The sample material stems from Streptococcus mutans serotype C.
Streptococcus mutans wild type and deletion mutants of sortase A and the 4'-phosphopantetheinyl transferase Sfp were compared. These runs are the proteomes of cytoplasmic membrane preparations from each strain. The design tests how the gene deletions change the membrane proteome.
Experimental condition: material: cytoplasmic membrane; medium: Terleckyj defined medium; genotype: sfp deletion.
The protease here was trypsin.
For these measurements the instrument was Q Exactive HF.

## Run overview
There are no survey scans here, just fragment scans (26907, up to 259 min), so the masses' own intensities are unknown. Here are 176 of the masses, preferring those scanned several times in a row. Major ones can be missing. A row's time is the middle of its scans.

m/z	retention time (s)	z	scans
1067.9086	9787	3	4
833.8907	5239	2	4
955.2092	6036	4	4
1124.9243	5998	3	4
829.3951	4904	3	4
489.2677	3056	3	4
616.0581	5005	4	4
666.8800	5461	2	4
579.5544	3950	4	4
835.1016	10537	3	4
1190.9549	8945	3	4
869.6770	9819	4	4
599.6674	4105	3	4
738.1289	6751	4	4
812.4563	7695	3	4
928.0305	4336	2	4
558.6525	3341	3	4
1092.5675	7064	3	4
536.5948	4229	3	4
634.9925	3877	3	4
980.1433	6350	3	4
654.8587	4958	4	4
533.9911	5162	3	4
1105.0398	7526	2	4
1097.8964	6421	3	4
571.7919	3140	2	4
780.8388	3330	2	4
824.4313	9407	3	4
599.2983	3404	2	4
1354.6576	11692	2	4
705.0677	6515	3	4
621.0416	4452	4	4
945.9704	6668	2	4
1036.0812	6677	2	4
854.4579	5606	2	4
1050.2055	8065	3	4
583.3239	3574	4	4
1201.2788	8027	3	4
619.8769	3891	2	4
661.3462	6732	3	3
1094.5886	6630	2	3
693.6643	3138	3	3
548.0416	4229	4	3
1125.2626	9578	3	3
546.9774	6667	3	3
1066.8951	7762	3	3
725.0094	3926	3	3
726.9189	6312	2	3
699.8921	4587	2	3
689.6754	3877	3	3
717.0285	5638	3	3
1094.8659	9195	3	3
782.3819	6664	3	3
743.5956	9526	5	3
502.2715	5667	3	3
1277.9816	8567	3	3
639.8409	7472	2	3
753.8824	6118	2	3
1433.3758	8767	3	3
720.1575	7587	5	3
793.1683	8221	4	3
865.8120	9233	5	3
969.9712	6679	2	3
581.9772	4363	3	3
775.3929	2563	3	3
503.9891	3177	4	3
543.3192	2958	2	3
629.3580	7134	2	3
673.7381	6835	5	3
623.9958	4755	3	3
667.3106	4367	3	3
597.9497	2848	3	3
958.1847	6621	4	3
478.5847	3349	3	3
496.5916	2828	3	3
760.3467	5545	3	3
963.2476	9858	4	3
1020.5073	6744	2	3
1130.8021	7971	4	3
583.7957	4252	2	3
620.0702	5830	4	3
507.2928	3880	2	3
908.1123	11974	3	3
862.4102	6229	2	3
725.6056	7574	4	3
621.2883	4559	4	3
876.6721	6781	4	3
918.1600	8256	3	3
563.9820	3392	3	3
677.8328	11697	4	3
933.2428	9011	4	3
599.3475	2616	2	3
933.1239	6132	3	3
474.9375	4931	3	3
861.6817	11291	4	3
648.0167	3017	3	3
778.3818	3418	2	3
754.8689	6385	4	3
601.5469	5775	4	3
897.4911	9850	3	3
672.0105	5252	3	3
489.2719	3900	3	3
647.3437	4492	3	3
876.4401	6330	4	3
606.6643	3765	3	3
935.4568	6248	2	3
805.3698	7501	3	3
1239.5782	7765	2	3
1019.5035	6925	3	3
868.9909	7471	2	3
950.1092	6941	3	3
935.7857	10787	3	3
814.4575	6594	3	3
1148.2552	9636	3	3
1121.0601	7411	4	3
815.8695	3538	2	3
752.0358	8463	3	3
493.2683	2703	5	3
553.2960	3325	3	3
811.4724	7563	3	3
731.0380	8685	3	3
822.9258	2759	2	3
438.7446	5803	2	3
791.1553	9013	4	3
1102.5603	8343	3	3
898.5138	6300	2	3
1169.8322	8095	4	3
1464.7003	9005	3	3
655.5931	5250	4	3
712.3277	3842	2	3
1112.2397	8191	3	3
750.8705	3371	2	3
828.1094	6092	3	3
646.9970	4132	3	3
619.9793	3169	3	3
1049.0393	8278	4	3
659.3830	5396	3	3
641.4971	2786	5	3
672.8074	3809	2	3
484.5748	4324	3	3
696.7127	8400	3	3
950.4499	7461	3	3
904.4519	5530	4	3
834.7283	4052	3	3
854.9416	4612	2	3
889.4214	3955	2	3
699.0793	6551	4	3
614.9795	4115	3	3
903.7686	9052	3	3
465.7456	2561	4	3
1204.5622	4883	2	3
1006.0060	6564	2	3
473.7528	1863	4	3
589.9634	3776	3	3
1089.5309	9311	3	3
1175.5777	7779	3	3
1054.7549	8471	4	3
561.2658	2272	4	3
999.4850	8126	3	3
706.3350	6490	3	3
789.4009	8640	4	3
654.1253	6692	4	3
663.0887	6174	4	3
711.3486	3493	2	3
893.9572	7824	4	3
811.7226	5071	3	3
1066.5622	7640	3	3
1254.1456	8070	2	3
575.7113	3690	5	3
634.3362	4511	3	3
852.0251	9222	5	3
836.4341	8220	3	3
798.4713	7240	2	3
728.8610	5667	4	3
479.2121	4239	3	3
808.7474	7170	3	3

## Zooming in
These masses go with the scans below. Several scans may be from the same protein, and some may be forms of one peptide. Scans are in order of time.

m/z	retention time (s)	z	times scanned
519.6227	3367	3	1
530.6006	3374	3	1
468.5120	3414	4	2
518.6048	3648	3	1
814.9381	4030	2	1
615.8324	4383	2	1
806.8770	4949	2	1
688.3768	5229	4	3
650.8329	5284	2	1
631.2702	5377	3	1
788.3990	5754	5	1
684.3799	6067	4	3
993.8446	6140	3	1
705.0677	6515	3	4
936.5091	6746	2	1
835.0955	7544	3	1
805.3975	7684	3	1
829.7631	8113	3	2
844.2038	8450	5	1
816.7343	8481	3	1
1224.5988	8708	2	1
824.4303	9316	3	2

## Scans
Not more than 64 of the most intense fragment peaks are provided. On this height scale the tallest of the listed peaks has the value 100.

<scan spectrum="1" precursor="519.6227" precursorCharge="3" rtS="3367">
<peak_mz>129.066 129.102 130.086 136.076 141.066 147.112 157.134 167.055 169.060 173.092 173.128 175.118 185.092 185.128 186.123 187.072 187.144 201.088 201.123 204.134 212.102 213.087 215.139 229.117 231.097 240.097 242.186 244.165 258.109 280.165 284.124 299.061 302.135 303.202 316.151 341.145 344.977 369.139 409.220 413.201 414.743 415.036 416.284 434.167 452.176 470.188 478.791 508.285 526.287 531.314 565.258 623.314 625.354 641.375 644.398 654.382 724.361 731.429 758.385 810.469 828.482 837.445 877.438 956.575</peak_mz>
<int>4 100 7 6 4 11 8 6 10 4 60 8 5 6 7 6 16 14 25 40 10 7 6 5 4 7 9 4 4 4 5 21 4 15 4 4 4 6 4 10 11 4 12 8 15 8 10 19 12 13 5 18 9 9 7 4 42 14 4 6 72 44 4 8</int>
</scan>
Assignment: EGAETLKPSLDLVGK
Posterior probability: 99%
Next best: none
What each peak is:
y1-H2O+	129.102
y8+	828.482
y2+	204.134
y3+	303.202
y7+	731.429
y5+	531.314
int(PSLDL)	526.287
y4+	416.284
y1+	147.112
y8++	414.743
int(PSLD)	413.201
b2-H2O+	169.060
y9++	478.791
y12-H2O++	641.375
int(PSLDLV)	625.354
b5-H2O+	470.188
y9+	956.575
y1-NH3+	130.086
b3-H2O+	240.097
y6+	644.398
y2-H2O+	186.123
b2+	187.072
y8-H2O+	810.469
b4-H2O+	369.139
int(AET-H2O)	284.124
int(SLD)	316.151
int(AET)	302.135
b3+	258.109
Likely interfering peptide: SIITDVYAR, charge 2, m/z 519.28; its peaks: y1+ 175.118, b2+ 201.123, y3+ 409.220, y4+ 508.285, y5+ 623.314, y6+ 724.361, y7+ 837.445

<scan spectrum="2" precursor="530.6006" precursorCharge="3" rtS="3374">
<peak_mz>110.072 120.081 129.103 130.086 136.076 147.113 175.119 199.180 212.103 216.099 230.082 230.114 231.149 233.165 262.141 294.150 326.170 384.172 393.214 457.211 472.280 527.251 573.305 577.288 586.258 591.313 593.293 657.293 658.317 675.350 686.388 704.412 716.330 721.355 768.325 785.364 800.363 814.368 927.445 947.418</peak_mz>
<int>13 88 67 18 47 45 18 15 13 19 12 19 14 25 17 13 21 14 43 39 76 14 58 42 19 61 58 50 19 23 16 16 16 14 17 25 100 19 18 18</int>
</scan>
Assignment: KFDLSITQAEYM(ox)K
Posterior probability: 99%
Next best: none
What each peak is:
immonium F	120.081
y1-H2O+	129.103
b5+	591.313
y5-CH4SO+	593.293
b5-H2O+	573.305
y5+	657.293
immonium Y	136.076
y1+	147.113
y3-CH4SO+	393.214
y3+	457.211
y6+	785.364
int(TQ)	230.114
y4+	586.258
y1-NH3+	130.086
y6-NH3+	768.325
b6-H2O+	686.388
b6+	704.412
y6-CH4SO+	721.355
y6-H2O++	384.172
y2+	294.150
int(TQ-H2O)	212.103

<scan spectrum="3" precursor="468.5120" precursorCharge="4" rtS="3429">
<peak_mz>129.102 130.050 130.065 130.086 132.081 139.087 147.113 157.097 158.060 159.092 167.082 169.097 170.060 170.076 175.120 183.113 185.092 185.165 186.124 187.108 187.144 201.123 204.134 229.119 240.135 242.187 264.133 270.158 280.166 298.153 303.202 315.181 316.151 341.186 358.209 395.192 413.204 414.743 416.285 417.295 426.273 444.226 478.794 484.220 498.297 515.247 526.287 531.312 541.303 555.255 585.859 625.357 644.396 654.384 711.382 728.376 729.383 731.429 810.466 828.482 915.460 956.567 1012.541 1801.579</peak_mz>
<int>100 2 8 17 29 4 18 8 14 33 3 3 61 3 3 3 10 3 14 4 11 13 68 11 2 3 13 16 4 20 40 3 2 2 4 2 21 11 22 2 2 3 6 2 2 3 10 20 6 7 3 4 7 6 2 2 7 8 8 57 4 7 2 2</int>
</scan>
Against scan 1, the neutral mass is about 314.17 Da heavier. Shared peaks include scan 1's y4+, y5+, y6+, y7+, y8+, y8++, y9+ and y9++.
Assignment: WKEGAETLKPSLDLVGK
Posterior probability: 99%
Next best: none
What each peak is:
y1-H2O+	129.102
y2+	204.134
y8+	828.482
y3+	303.202
immonium W	159.092
y4+	416.285
int(PSLD)	413.204
y5+	531.312
b2-NH3+	298.153
y1+	147.113
y1-NH3+	130.086
y2-H2O+	186.124
int(SL)	201.123
y8++	414.743
int(LD)	229.119
int(PSLDL)	526.287
int(PS)	185.092
int(VG)	157.097
y8-H2O+	810.466
y7+	731.429
y9+	956.567
b5-NH3+	555.255
y6+	644.396
y9++	478.794
y2-NH3+	187.108
b8+	915.460
int(PSLDLV)	625.357
int(PS-H2O)	167.082
int(LK)	242.187
b3+	444.226
b2+	315.181
y11++	585.859
int(SL-H2O)	183.113
int(SLD)	316.151
b4-NH3+	484.220
int(LKPS)	426.273
b13++	728.376

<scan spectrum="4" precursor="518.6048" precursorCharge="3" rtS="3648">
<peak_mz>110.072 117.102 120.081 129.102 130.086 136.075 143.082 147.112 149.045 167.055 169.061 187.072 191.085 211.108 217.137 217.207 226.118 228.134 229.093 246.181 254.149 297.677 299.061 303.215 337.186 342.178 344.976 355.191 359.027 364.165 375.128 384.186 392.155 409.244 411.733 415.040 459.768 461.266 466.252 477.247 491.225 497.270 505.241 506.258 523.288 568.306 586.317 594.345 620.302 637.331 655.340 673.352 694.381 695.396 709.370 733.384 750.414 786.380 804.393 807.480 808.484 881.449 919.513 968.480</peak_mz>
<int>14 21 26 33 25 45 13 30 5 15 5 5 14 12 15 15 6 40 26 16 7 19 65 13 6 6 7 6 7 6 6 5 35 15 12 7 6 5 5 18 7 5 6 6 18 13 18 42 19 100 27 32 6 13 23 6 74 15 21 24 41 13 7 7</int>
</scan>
Assignment: DKGLTASMINNYVK
Posterior probability: 99%
Next best: none
What each peak is:
y5+	637.331
y6+	750.414
immonium Y	136.075
int(IN)	228.134
int(NNY)	392.155
y1-H2O+	129.102
b7+	673.352
y1+	147.112
b7-H2O+	655.340
int(NN)	229.093
y1-NH3+	130.086
b8+	804.393
y5-NH3+	620.302
b6+	586.317
y4+	523.288
y2+	246.181
b8-H2O+	786.380
y3+	409.244
b6-H2O+	568.306
y7+	881.449
int(NNYV)	491.225
y8+	968.480
b2-H2O+	226.118
int(INN)	342.178
y6-NH3+	733.384
y4-NH3+	506.258
int(INNY)	505.241
b5-H2O+	497.270

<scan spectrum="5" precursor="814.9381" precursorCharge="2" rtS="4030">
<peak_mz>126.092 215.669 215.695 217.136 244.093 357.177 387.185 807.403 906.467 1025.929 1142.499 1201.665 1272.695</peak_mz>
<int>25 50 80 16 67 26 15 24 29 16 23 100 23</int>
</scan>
Assignment: QDIAPVVVSAC(cam)QTLK
Posterior probability: 90%
Next best: none
What each peak is:
y11+	1201.665
b2+	244.093
y8+	906.467
b3+	357.177
y7+	807.403
y12+	1272.695

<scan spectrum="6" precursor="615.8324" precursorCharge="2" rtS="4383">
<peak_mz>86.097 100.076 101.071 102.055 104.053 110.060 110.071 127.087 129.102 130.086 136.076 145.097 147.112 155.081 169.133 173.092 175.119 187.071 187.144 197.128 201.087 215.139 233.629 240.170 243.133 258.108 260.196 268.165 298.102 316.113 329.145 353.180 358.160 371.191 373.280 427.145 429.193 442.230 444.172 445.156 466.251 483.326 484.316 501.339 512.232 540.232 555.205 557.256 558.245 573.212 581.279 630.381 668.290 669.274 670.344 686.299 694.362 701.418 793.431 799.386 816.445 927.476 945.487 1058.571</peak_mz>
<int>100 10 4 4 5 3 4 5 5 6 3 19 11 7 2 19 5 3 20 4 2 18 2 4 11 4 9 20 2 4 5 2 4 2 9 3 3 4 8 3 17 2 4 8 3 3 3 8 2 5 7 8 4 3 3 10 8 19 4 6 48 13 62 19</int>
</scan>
Assignment: ATIEDAEQLLK
Posterior probability: 99%
Next best: none
What each peak is:
immonium L/I	86.097
y8+	945.487
y7+	816.445
b3-H2O+	268.165
int(TI-CO)	187.144
b2+	173.092
y6+	701.418
y9+	1058.571
a2+	145.097
int(TI)	215.139
y8-H2O+	927.476
int(IE)	243.133
y1+	147.112
y3+	373.280
y2+	260.196
y5+	630.381
int(DAEQ)	444.172
y4+	501.339
b2-H2O+	155.081
y1-NH3+	130.086
y1-H2O+	129.102
int(AEQ)	329.145
int(EQ)	258.108
int(IED)	358.160
immonium Q	101.071
y4-NH3+	484.316
int(TI-H2O)	197.128
int(EDA)	316.113
int(AEQL)	442.230
immonium E	102.055
int(EDAE)	445.156
b5-H2O+	512.232
int(AE)	201.087
int(EQL-H2O)	353.180
int(EQL)	371.191
y4-H2O+	483.326
int(EDA-H2O)	298.102
Likely interfering peptide: EGLM(ox)TTIHAYTGDQMVLDGPHR, charge 4, m/z 615.29; its peaks: y1+ 175.119, b2+ 187.071, y4+ 466.251, y5+ 581.279, y6+ 694.362, y7+ 793.431

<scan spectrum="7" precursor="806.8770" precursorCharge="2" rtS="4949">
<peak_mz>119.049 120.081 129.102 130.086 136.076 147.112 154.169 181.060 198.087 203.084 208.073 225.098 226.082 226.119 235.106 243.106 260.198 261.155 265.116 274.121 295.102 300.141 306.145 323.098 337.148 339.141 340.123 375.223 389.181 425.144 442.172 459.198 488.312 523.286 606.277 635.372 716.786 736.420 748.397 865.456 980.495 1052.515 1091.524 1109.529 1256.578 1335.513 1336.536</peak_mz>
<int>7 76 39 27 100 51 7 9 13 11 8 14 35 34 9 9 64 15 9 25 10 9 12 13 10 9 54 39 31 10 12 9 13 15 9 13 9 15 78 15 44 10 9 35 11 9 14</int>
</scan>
Assignment: QNNFEDETFLDIK
Posterior probability: 99%
Next best: none
What each peak is:
immonium F	120.081
y2+	260.198
b3-NH3+	340.123
y1+	147.112
y8+	980.495
y1-H2O+	129.102
y3+	375.223
y9+	1109.529
b2-NH3+	226.082
y1-NH3+	130.086
y7+	865.456
y6+	736.420
b11-NH3+	1336.536
b2-H2O+	225.098
y4+	488.312
y5+	635.372
b2+	243.106
b3-H2O+	339.141
y9-H2O+	1091.524

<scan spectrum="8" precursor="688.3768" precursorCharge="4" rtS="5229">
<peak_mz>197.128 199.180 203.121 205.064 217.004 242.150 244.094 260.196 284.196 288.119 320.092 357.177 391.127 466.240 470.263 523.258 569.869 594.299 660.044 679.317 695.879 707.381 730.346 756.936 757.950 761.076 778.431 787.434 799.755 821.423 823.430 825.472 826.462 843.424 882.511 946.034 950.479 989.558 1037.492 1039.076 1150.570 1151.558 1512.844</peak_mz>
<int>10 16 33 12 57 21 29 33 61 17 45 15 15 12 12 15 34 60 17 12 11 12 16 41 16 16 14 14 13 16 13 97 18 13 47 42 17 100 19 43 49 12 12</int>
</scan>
Assignment: LGLADGM(ox)VSGAIHSTADTVRPALQIIK
Posterior probability: 90%
Next best: none
What each peak is:
y19++	989.558
y15++	825.472
b3+	284.196
int(DGM(ox))	320.092
y20++	1039.076
y18++	946.034
y14++	756.936
y10++	569.869
y2+	260.196
int(ADG)	244.094
int(LQ)	242.150
int(TAD)	288.119
y19+++	660.044
y22+++	761.076
int(ADGM(ox))	391.127
int(GLAD)	357.177
y14+	1512.844
int(GM(ox))	205.064
b5+	470.263

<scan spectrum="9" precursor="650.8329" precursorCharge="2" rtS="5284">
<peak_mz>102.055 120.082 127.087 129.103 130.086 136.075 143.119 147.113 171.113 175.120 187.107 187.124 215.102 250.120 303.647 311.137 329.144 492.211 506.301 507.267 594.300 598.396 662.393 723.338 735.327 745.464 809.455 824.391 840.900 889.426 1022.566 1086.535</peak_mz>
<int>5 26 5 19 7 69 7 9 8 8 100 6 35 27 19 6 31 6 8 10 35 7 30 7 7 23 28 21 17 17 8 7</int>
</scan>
Assignment: DVNYFGVM(ox)LVK
Posterior probability: 99%
Next best: none
What each peak is:
a2+	187.107
immonium Y	136.075
b2+	215.102
b3+	329.144
y6+	662.393
y7+	809.455
immonium F	120.082
y7-CH4SO+	745.464
y1-H2O+	129.103
y1+	147.113
y4+	506.301
y9-CH4SO+	1022.566
y6-CH4SO+	598.396
y1-NH3+	130.086
b3-H2O+	311.137
b4+	492.211

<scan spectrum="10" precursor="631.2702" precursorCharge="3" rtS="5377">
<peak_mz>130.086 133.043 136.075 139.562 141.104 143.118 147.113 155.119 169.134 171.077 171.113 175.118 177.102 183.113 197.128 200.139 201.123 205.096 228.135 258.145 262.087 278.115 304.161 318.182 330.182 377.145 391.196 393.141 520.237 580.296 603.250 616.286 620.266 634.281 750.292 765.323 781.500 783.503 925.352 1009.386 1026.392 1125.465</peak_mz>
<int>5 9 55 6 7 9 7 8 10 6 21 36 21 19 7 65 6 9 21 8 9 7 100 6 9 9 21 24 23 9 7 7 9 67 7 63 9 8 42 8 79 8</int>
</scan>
Assignment: NLYNDFVTC(cam)MNTDER
Posterior probability: 99%
Next best: none
What each peak is:
y2+	304.161
y8+	1026.392
y5+	634.281
a2+	200.139
y6+	765.323
immonium Y	136.075
y7+	925.352
y1+	175.118
int(YND)	393.141
y4+	520.237
b3+	391.196
b2+	228.135
int(VT-H2O)	183.113
immonium C(cam)	133.043
int(NDF)	377.145
b5+	620.266
int(TC(cam))	262.087
y9+	1125.465
y8-NH3+	1009.386
int(YN)	278.115
b5-NH3+	603.250
int(VT)	201.123

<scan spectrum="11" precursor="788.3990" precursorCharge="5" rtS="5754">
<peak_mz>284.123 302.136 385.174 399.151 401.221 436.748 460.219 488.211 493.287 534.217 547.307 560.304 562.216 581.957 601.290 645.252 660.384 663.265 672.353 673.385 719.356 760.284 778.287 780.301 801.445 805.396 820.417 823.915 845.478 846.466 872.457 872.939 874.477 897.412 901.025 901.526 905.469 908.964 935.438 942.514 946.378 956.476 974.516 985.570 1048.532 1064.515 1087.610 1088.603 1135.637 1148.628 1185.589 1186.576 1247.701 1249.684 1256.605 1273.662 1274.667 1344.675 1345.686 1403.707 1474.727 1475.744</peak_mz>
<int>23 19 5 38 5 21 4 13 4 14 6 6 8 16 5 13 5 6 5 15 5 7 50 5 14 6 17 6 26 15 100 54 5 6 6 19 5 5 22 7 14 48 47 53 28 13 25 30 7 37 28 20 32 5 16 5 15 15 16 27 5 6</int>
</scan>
Assignment: unknown

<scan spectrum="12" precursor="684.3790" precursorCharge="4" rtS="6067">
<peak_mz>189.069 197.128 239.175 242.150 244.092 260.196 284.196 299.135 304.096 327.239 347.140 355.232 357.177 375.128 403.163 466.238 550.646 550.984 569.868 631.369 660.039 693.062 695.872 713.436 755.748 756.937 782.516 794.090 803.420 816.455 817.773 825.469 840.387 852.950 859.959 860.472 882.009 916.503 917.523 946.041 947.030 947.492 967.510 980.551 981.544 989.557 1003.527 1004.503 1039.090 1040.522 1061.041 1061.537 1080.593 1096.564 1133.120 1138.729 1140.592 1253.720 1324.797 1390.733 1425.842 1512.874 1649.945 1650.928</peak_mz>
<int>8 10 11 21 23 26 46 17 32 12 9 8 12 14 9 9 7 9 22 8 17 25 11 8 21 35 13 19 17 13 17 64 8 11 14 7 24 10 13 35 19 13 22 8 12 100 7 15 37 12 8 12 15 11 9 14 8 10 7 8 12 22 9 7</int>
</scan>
Against scan 8, the neutral mass is about 15.99 Da lighter. The peaks in common include scan 8's y10++, y14+, y14++, y15++, y18++, y19++, y19+++ and y20++. Shifted by that mass, divided by the ion's charge: that scan's y22+++ to 755.748.
Assignment: LGLADGMVSGAIHSTADTVRPALQIIK
Posterior probability: 99%
Next best: none
What each peak is:
y19++	989.557
y15++	825.469
b3+	284.196
y20++	1039.090
y18++	946.041
y14++	756.937
int(DGM)	304.096
y2+	260.196
y20+++	693.062
y16++	882.009
int(ADG)	244.092
y14+	1512.874
y10++	569.868
int(LQ)	242.150
y22+++	755.748
y23+++	794.090
y19+++	660.039
y24+++	817.773
y10+	1138.729
y15-H2O++	816.455
y7+	782.516
y17++	917.523
y13+	1425.842
a4+	327.239
int(GLAD)	357.177
b22++ isotope	1061.537
y22++	1133.120
y15+	1649.945
int(DGMV)	403.163
y15+++ isotope	550.984
y19-H2O++	980.551
b4+	355.232
b22++	1061.041
int(GM)	189.069
y12+	1324.797
y15+++	550.646

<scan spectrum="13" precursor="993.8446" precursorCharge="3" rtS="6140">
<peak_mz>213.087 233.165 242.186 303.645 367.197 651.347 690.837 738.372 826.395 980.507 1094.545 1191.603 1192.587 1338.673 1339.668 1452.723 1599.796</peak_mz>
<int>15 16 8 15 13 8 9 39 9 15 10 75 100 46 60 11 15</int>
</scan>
Assignment: IKAPESDVAGQANVFIFPDLQ(deam)SGNIGYK
Posterior probability: 50%
Next best: IKAPESDVAGQANVFIFPDLQSGNIGYK picked at isotope +1 - 30%
Deamidation and a 13C precursor both add about 1 Da.
What each peak is under the best match:
y11+	1192.587
y12+	1339.668
y7+	738.372
y9+	980.507
int(PD)	213.087
y14+	1599.796
y3+	367.197
y13+	1452.723
y6+	651.347
b2+	242.186

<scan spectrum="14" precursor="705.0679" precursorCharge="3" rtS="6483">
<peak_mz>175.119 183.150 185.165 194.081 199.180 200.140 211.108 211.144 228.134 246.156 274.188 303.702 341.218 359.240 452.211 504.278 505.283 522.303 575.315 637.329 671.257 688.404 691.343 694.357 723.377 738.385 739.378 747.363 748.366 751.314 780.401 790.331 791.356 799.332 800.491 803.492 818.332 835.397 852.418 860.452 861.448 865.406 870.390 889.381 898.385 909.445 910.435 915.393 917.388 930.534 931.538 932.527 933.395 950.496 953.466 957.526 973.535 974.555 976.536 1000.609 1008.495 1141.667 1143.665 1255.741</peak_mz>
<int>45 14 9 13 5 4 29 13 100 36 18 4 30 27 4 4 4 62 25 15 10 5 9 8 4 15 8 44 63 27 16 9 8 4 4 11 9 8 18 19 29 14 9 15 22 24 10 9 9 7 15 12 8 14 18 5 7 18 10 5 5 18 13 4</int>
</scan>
Assignment: LKFEGLIEPIILGDATEVR
Posterior probability: 99%
Next best: none
What each peak is:
y1+	175.119
y7+	747.363
b5+	575.315
y8+	860.452
y2+	274.188
y9+	973.535
b8+	930.534
b6+	688.404
b9-H2O++	505.283
y4+	504.278

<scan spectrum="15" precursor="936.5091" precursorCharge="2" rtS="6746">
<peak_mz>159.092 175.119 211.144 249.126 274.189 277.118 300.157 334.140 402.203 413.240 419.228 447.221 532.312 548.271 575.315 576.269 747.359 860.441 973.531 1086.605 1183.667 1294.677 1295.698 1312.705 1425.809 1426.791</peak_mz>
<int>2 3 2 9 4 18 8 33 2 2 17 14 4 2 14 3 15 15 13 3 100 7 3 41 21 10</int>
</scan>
Against scan 14, the neutral mass is about 241.18 Da lighter. Shared peaks include scan 14's y1+, y2+, y7+, y8+ and y9+. Shifted by that mass: that scan's b5+ to 334.140 (b3+ here), b6+ to 447.221 (b4+ here).
Assignment: FEGLIEPIILGDATEVR
Posterior probability: 99%
Next best: none
What each peak is:
y11+	1183.667
y12+	1312.705
b3+	334.140
y13+	1425.809
b2+	277.118
a4+	419.228
y7+	747.359
y8+	860.441
y5+	575.315
b4+	447.221
y9+	973.531
a2+	249.126
int(EGL)	300.157
y12-H2O+	1294.677
y2+	274.189
y1+	175.119
y10+	1086.605
y12-NH3+	1295.698
int(PI)	211.144
int(EGLI)	413.240

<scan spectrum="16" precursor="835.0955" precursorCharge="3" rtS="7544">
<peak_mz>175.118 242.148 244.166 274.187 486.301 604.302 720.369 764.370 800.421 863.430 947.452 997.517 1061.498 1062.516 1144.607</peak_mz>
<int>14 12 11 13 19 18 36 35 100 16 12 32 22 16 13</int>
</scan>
Assignment: LGM(ox)FDAIGPILQGLNM(ox)PVNDLSR
Posterior probability: 90%
Next best: none
What each peak is:
y7+	800.421
y9+	1061.498
y5+	604.302
y1+	175.118
b11+	1144.607
y8+	947.452
int(LQ)	242.148

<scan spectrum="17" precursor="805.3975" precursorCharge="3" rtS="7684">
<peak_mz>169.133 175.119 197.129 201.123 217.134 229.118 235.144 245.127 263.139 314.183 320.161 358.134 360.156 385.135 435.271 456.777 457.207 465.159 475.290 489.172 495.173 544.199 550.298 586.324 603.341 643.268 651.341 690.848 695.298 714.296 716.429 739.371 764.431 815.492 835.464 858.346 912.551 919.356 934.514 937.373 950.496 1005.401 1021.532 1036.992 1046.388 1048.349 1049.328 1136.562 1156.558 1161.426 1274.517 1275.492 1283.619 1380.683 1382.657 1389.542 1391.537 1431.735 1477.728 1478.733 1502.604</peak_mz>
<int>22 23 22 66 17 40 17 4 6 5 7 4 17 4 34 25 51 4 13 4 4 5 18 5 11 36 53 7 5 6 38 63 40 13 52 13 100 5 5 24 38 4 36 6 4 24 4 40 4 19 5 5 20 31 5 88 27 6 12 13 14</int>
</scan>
Assignment: no confident match
Part of the spectrum fits: VYGEDGGQMPPFDADALTDFIR, charge 3, m/z 805.37; its peaks: y1+ 175.119, b2+ 263.139, b3+ 320.161, y3+ 435.271, y4+ 550.298, y5+ 651.341, y6+ 764.431, y7+ 835.464, b9+ 937.373, y8+ 950.496, y9+ 1021.532, y10+ 1136.562, y11+ 1283.619, y12+ 1380.683, y13+ 1477.728

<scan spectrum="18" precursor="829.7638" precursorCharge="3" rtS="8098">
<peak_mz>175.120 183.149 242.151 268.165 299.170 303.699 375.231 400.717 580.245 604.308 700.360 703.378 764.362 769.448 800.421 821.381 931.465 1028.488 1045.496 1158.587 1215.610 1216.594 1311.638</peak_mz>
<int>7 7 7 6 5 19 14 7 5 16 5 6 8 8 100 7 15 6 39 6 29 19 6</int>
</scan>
Compared with scan 16, this peptide measures about 16.00 Da lighter. Recurring here: scan 16's y1+, y5+ and y7+. Shifted by that mass: that scan's y8+ to 931.465, y9+ to 1045.496.
Assignment: LGM(ox)FDAIGPILQGLNMPVNDLSR
Posterior probability: 99%
Next best: none
What each peak is:
y7+	800.421
y9+	1045.496
y11+	1215.610
y5+	604.308
y8+	931.465
y3+	375.231
b7+	764.362
b8+	821.381
int(LQ)	242.151
y7++	400.717
y1+	175.120
int(IGP)	268.165
y9-NH3+	1028.488
y6+	703.378
y10+	1158.587
b7-CH4SO+	700.360
b5+	580.245
int(LQG)	299.170

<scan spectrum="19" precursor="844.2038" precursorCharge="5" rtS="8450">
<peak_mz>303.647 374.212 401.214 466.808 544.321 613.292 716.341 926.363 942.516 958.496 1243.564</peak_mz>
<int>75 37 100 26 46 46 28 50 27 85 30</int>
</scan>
Assignment: AWHDDSDVVGTITYTMIGDPSHVLSQGFEVLGEDGLAQR picked at isotope +1
Posterior probability: 55%
Next best: none
What each peak is:
y9+	958.496
b8+	926.363
y5+	544.321
y3+	374.212

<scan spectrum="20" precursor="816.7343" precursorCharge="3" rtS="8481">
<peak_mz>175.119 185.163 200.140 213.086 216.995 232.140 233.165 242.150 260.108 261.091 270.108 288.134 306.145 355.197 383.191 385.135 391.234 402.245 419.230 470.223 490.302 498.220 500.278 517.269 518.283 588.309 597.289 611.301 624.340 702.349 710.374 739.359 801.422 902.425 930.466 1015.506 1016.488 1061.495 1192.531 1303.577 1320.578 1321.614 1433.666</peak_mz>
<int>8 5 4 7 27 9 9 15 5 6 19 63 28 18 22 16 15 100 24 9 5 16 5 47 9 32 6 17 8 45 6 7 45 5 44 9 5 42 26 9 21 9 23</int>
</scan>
Assignment: GTFIVDPDGIIQMMEVNADGIGR
Posterior probability: 99%
Next best: none
What each peak is:
y4+	402.245
b3-H2O+	288.134
y5+	517.269
y8+	801.422
y7+	702.349
y9+	930.466
y10+	1061.495
y6+	588.309
b3+	306.145
y11+	1192.531
b4+	419.230
y13+	1433.666
int(PDGI)	383.191
y12+	1320.578
int(PDG)	270.108
int(DPDG)	385.135
a4+	391.234
int(IQ)	242.150
y2+	232.140
b10+	1015.506
y12-NH3+	1303.577
y1+	175.119
int(DP)	213.086
int(ME)	261.091
b5-H2O+	500.278
int(QM)	260.108
b9+	902.425

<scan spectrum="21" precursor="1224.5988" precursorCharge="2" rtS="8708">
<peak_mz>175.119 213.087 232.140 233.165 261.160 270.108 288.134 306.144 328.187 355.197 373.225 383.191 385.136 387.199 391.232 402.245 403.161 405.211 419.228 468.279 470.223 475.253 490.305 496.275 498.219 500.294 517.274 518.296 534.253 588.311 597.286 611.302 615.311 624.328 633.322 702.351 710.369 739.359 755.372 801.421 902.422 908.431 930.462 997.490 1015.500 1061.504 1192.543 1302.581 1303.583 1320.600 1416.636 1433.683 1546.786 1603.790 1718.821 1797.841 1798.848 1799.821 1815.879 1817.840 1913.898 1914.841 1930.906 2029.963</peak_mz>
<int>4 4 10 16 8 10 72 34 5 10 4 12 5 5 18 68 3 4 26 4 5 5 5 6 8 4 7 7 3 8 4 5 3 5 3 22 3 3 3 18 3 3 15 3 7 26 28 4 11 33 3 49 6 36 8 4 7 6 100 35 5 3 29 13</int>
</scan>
The same neutral mass as scan 20, in a different charge state, but 4 min later. Shared peaks include that scan's y6+, y7+, y8+, y9+, y10+, y11+, y12+ and y13+.
Assignment: GTFIVDPDGIIQMMEVNADGIGR
Posterior probability: 99%
Next best: none
What each peak is:
y17+	1815.879
b3-H2O+	288.134
y4+	402.245
y13+	1433.683
y15+	1603.790
b3+	306.144
y12+	1320.600
y18+	1930.906
y11+	1192.543
b4+	419.228
y10+	1061.504
y7+	702.351
a4+	391.232
y8+	801.421
int(FI-CO)	233.165
y9+	930.462
y19+	2029.963
int(PDGI)	383.191
y12-NH3+	1303.583
int(PDG)	270.108
y2+	232.140
int(FI)	261.160
y16+	1718.821
y6+	588.311
y5+	517.274
b5+	518.296
y17-NH3+	1798.848
b10+	1015.500
int(PDGII)	496.275
int(DPDG)	385.136
a5+	490.305
b18-H2O+	1913.898
int(IVD)	328.187
int(FIVD)	475.253
int(DP)	213.087
y1+	175.119
y12-H2O+	1302.581
b9+	902.422
y17++	908.431
b10-H2O+	997.490
b6+	633.322
b6-H2O+	615.311

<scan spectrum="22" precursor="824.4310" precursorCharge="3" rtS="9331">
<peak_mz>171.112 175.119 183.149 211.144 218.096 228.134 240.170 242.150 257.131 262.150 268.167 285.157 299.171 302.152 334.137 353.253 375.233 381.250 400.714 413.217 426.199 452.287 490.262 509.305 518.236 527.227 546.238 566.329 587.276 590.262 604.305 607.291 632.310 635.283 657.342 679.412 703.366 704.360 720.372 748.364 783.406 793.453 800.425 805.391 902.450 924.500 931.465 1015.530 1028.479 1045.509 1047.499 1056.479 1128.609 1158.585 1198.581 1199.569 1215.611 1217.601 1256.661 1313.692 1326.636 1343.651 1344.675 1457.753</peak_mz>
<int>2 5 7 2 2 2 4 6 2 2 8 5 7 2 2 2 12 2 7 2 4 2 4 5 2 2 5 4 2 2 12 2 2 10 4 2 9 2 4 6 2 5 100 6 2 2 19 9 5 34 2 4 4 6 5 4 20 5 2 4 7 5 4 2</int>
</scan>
Against scan 18, the neutral mass is about 16.00 Da lighter. Shared peaks include scan 18's y5+, y6+, y7+, y7++, y8+, y9+, y10+ and y11+. Moved by the same mass: that scan's b7+ to 748.364, b8+ to 805.391.
Assignment: LGMFDAIGPILQGLNMPVNDLSR
Posterior probability: 99%
Next best: none
What each peak is:
y7+	800.425
y9+	1045.509
y11+	1215.611
y8+	931.465
y5+	604.305
y3+	375.233
b6+	635.283
y6+	703.366
b10+	1015.530
int(IGP)	268.167
y7++	400.714
int(LQG)	299.171
y12-NH3+	1326.636
int(PI-CO)	183.149
b7+	748.364
y10+	1158.585
b8+	805.391
int(LQ)	242.150
y11-NH3+	1198.581
int(PILQG)	509.305
b5-H2O+	546.238
y1+	175.119
int(GLN)	285.157
y9-NH3+	1028.479
y4+	490.262
b13+	1313.692
y13-NH3++	720.372
b11+	1128.609
int(PVND)	426.199
b3+	302.152
int(IGPI)	381.250
b2+	171.112
y2+	262.150
int(LN)	228.134
int(PILQ)	452.287
int(PI)	211.144
int(FDA)	334.137
y7-NH3+	783.406
a6+	607.291
b9+	902.450
y5-NH3+	587.276
int(QGLN)	413.217
b12+	1256.661

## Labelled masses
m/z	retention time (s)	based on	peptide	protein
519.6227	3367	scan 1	EGAETLKPSLDLVGK	ahpC
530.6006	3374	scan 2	KFDLSITQAEYM(ox)K	Uncharacterized protein (Q8DSW4)
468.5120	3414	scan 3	WKEGAETLKPSLDLVGK	ahpC
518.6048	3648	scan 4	DKGLTASMINNYVK	DUF1836 domain-containing protein (A0AAX1K5D8)
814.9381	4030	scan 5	QDIAPVVVSAC(cam)QTLK	DUF1836 domain-containing protein (A0AAX1K5D8)
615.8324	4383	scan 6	ATIEDAEQLLK	pta
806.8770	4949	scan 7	QNNFEDETFLDIK	Uncharacterized protein (Q8DSW4)
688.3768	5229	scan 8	LGLADGM(ox)VSGAIHSTADTVRPALQIIK	pta
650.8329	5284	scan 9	DVNYFGVM(ox)LVK	pta
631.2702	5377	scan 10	NLYNDFVTC(cam)MNTDER	DUF1836 domain-containing protein (A0AAX1K5D8)
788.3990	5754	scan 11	no label	-
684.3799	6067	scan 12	LGLADGMVSGAIHSTADTVRPALQIIK	pta
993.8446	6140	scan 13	IKAPESDVAGQANVFIFPDLQ(deam)SGNIGYK (uncertain)	pta, if the peptide is right
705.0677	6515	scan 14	LKFEGLIEPIILGDATEVR	pta
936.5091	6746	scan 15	FEGLIEPIILGDATEVR	pta
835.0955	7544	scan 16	LGM(ox)FDAIGPILQGLNM(ox)PVNDLSR	pta
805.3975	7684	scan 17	no label	-
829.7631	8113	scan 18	LGM(ox)FDAIGPILQGLNMPVNDLSR	pta
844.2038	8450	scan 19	AWHDDSDVVGTITYTMIGDPSHVLSQGFEVLGEDGLAQR picked at isotope +1 (uncertain)	ahpC, if the peptide is right
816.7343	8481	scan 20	GTFIVDPDGIIQMMEVNADGIGR	ahpC
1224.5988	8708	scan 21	GTFIVDPDGIIQMMEVNADGIGR	ahpC
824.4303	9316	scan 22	LGMFDAIGPILQGLNMPVNDLSR	pta

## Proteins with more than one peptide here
- Scans 1, 3, 20 and 21: 3 peptides of Alkyl hydroperoxide reductase C (ahpC, O66265). These scans cover residues 120-142 and 169-185 of its 186 residues. Scan 19 may belong here too.
- Scans 2 and 7: 2 peptides of Uncharacterized protein (SMU_1644c, Q8DSW4). These scans cover residues 105-117 and 156-168 of its 267 residues.
- Scans 4, 5 and 10: 3 peptides of DUF1836 domain-containing protein (IGS65_003490, A0AAX1K5D8). These scans cover residues 37-50 and 100-129 of its 156 residues.
- Scans 6, 8, 9, 12, 14, 15, 16, 18 and 22: 6 peptides of Phosphate acetyltransferase (pta, A0AAX1K515). These scans cover residues 38-56, 95-143 and 286-308 of its 331 residues. Scan 13 may belong here too.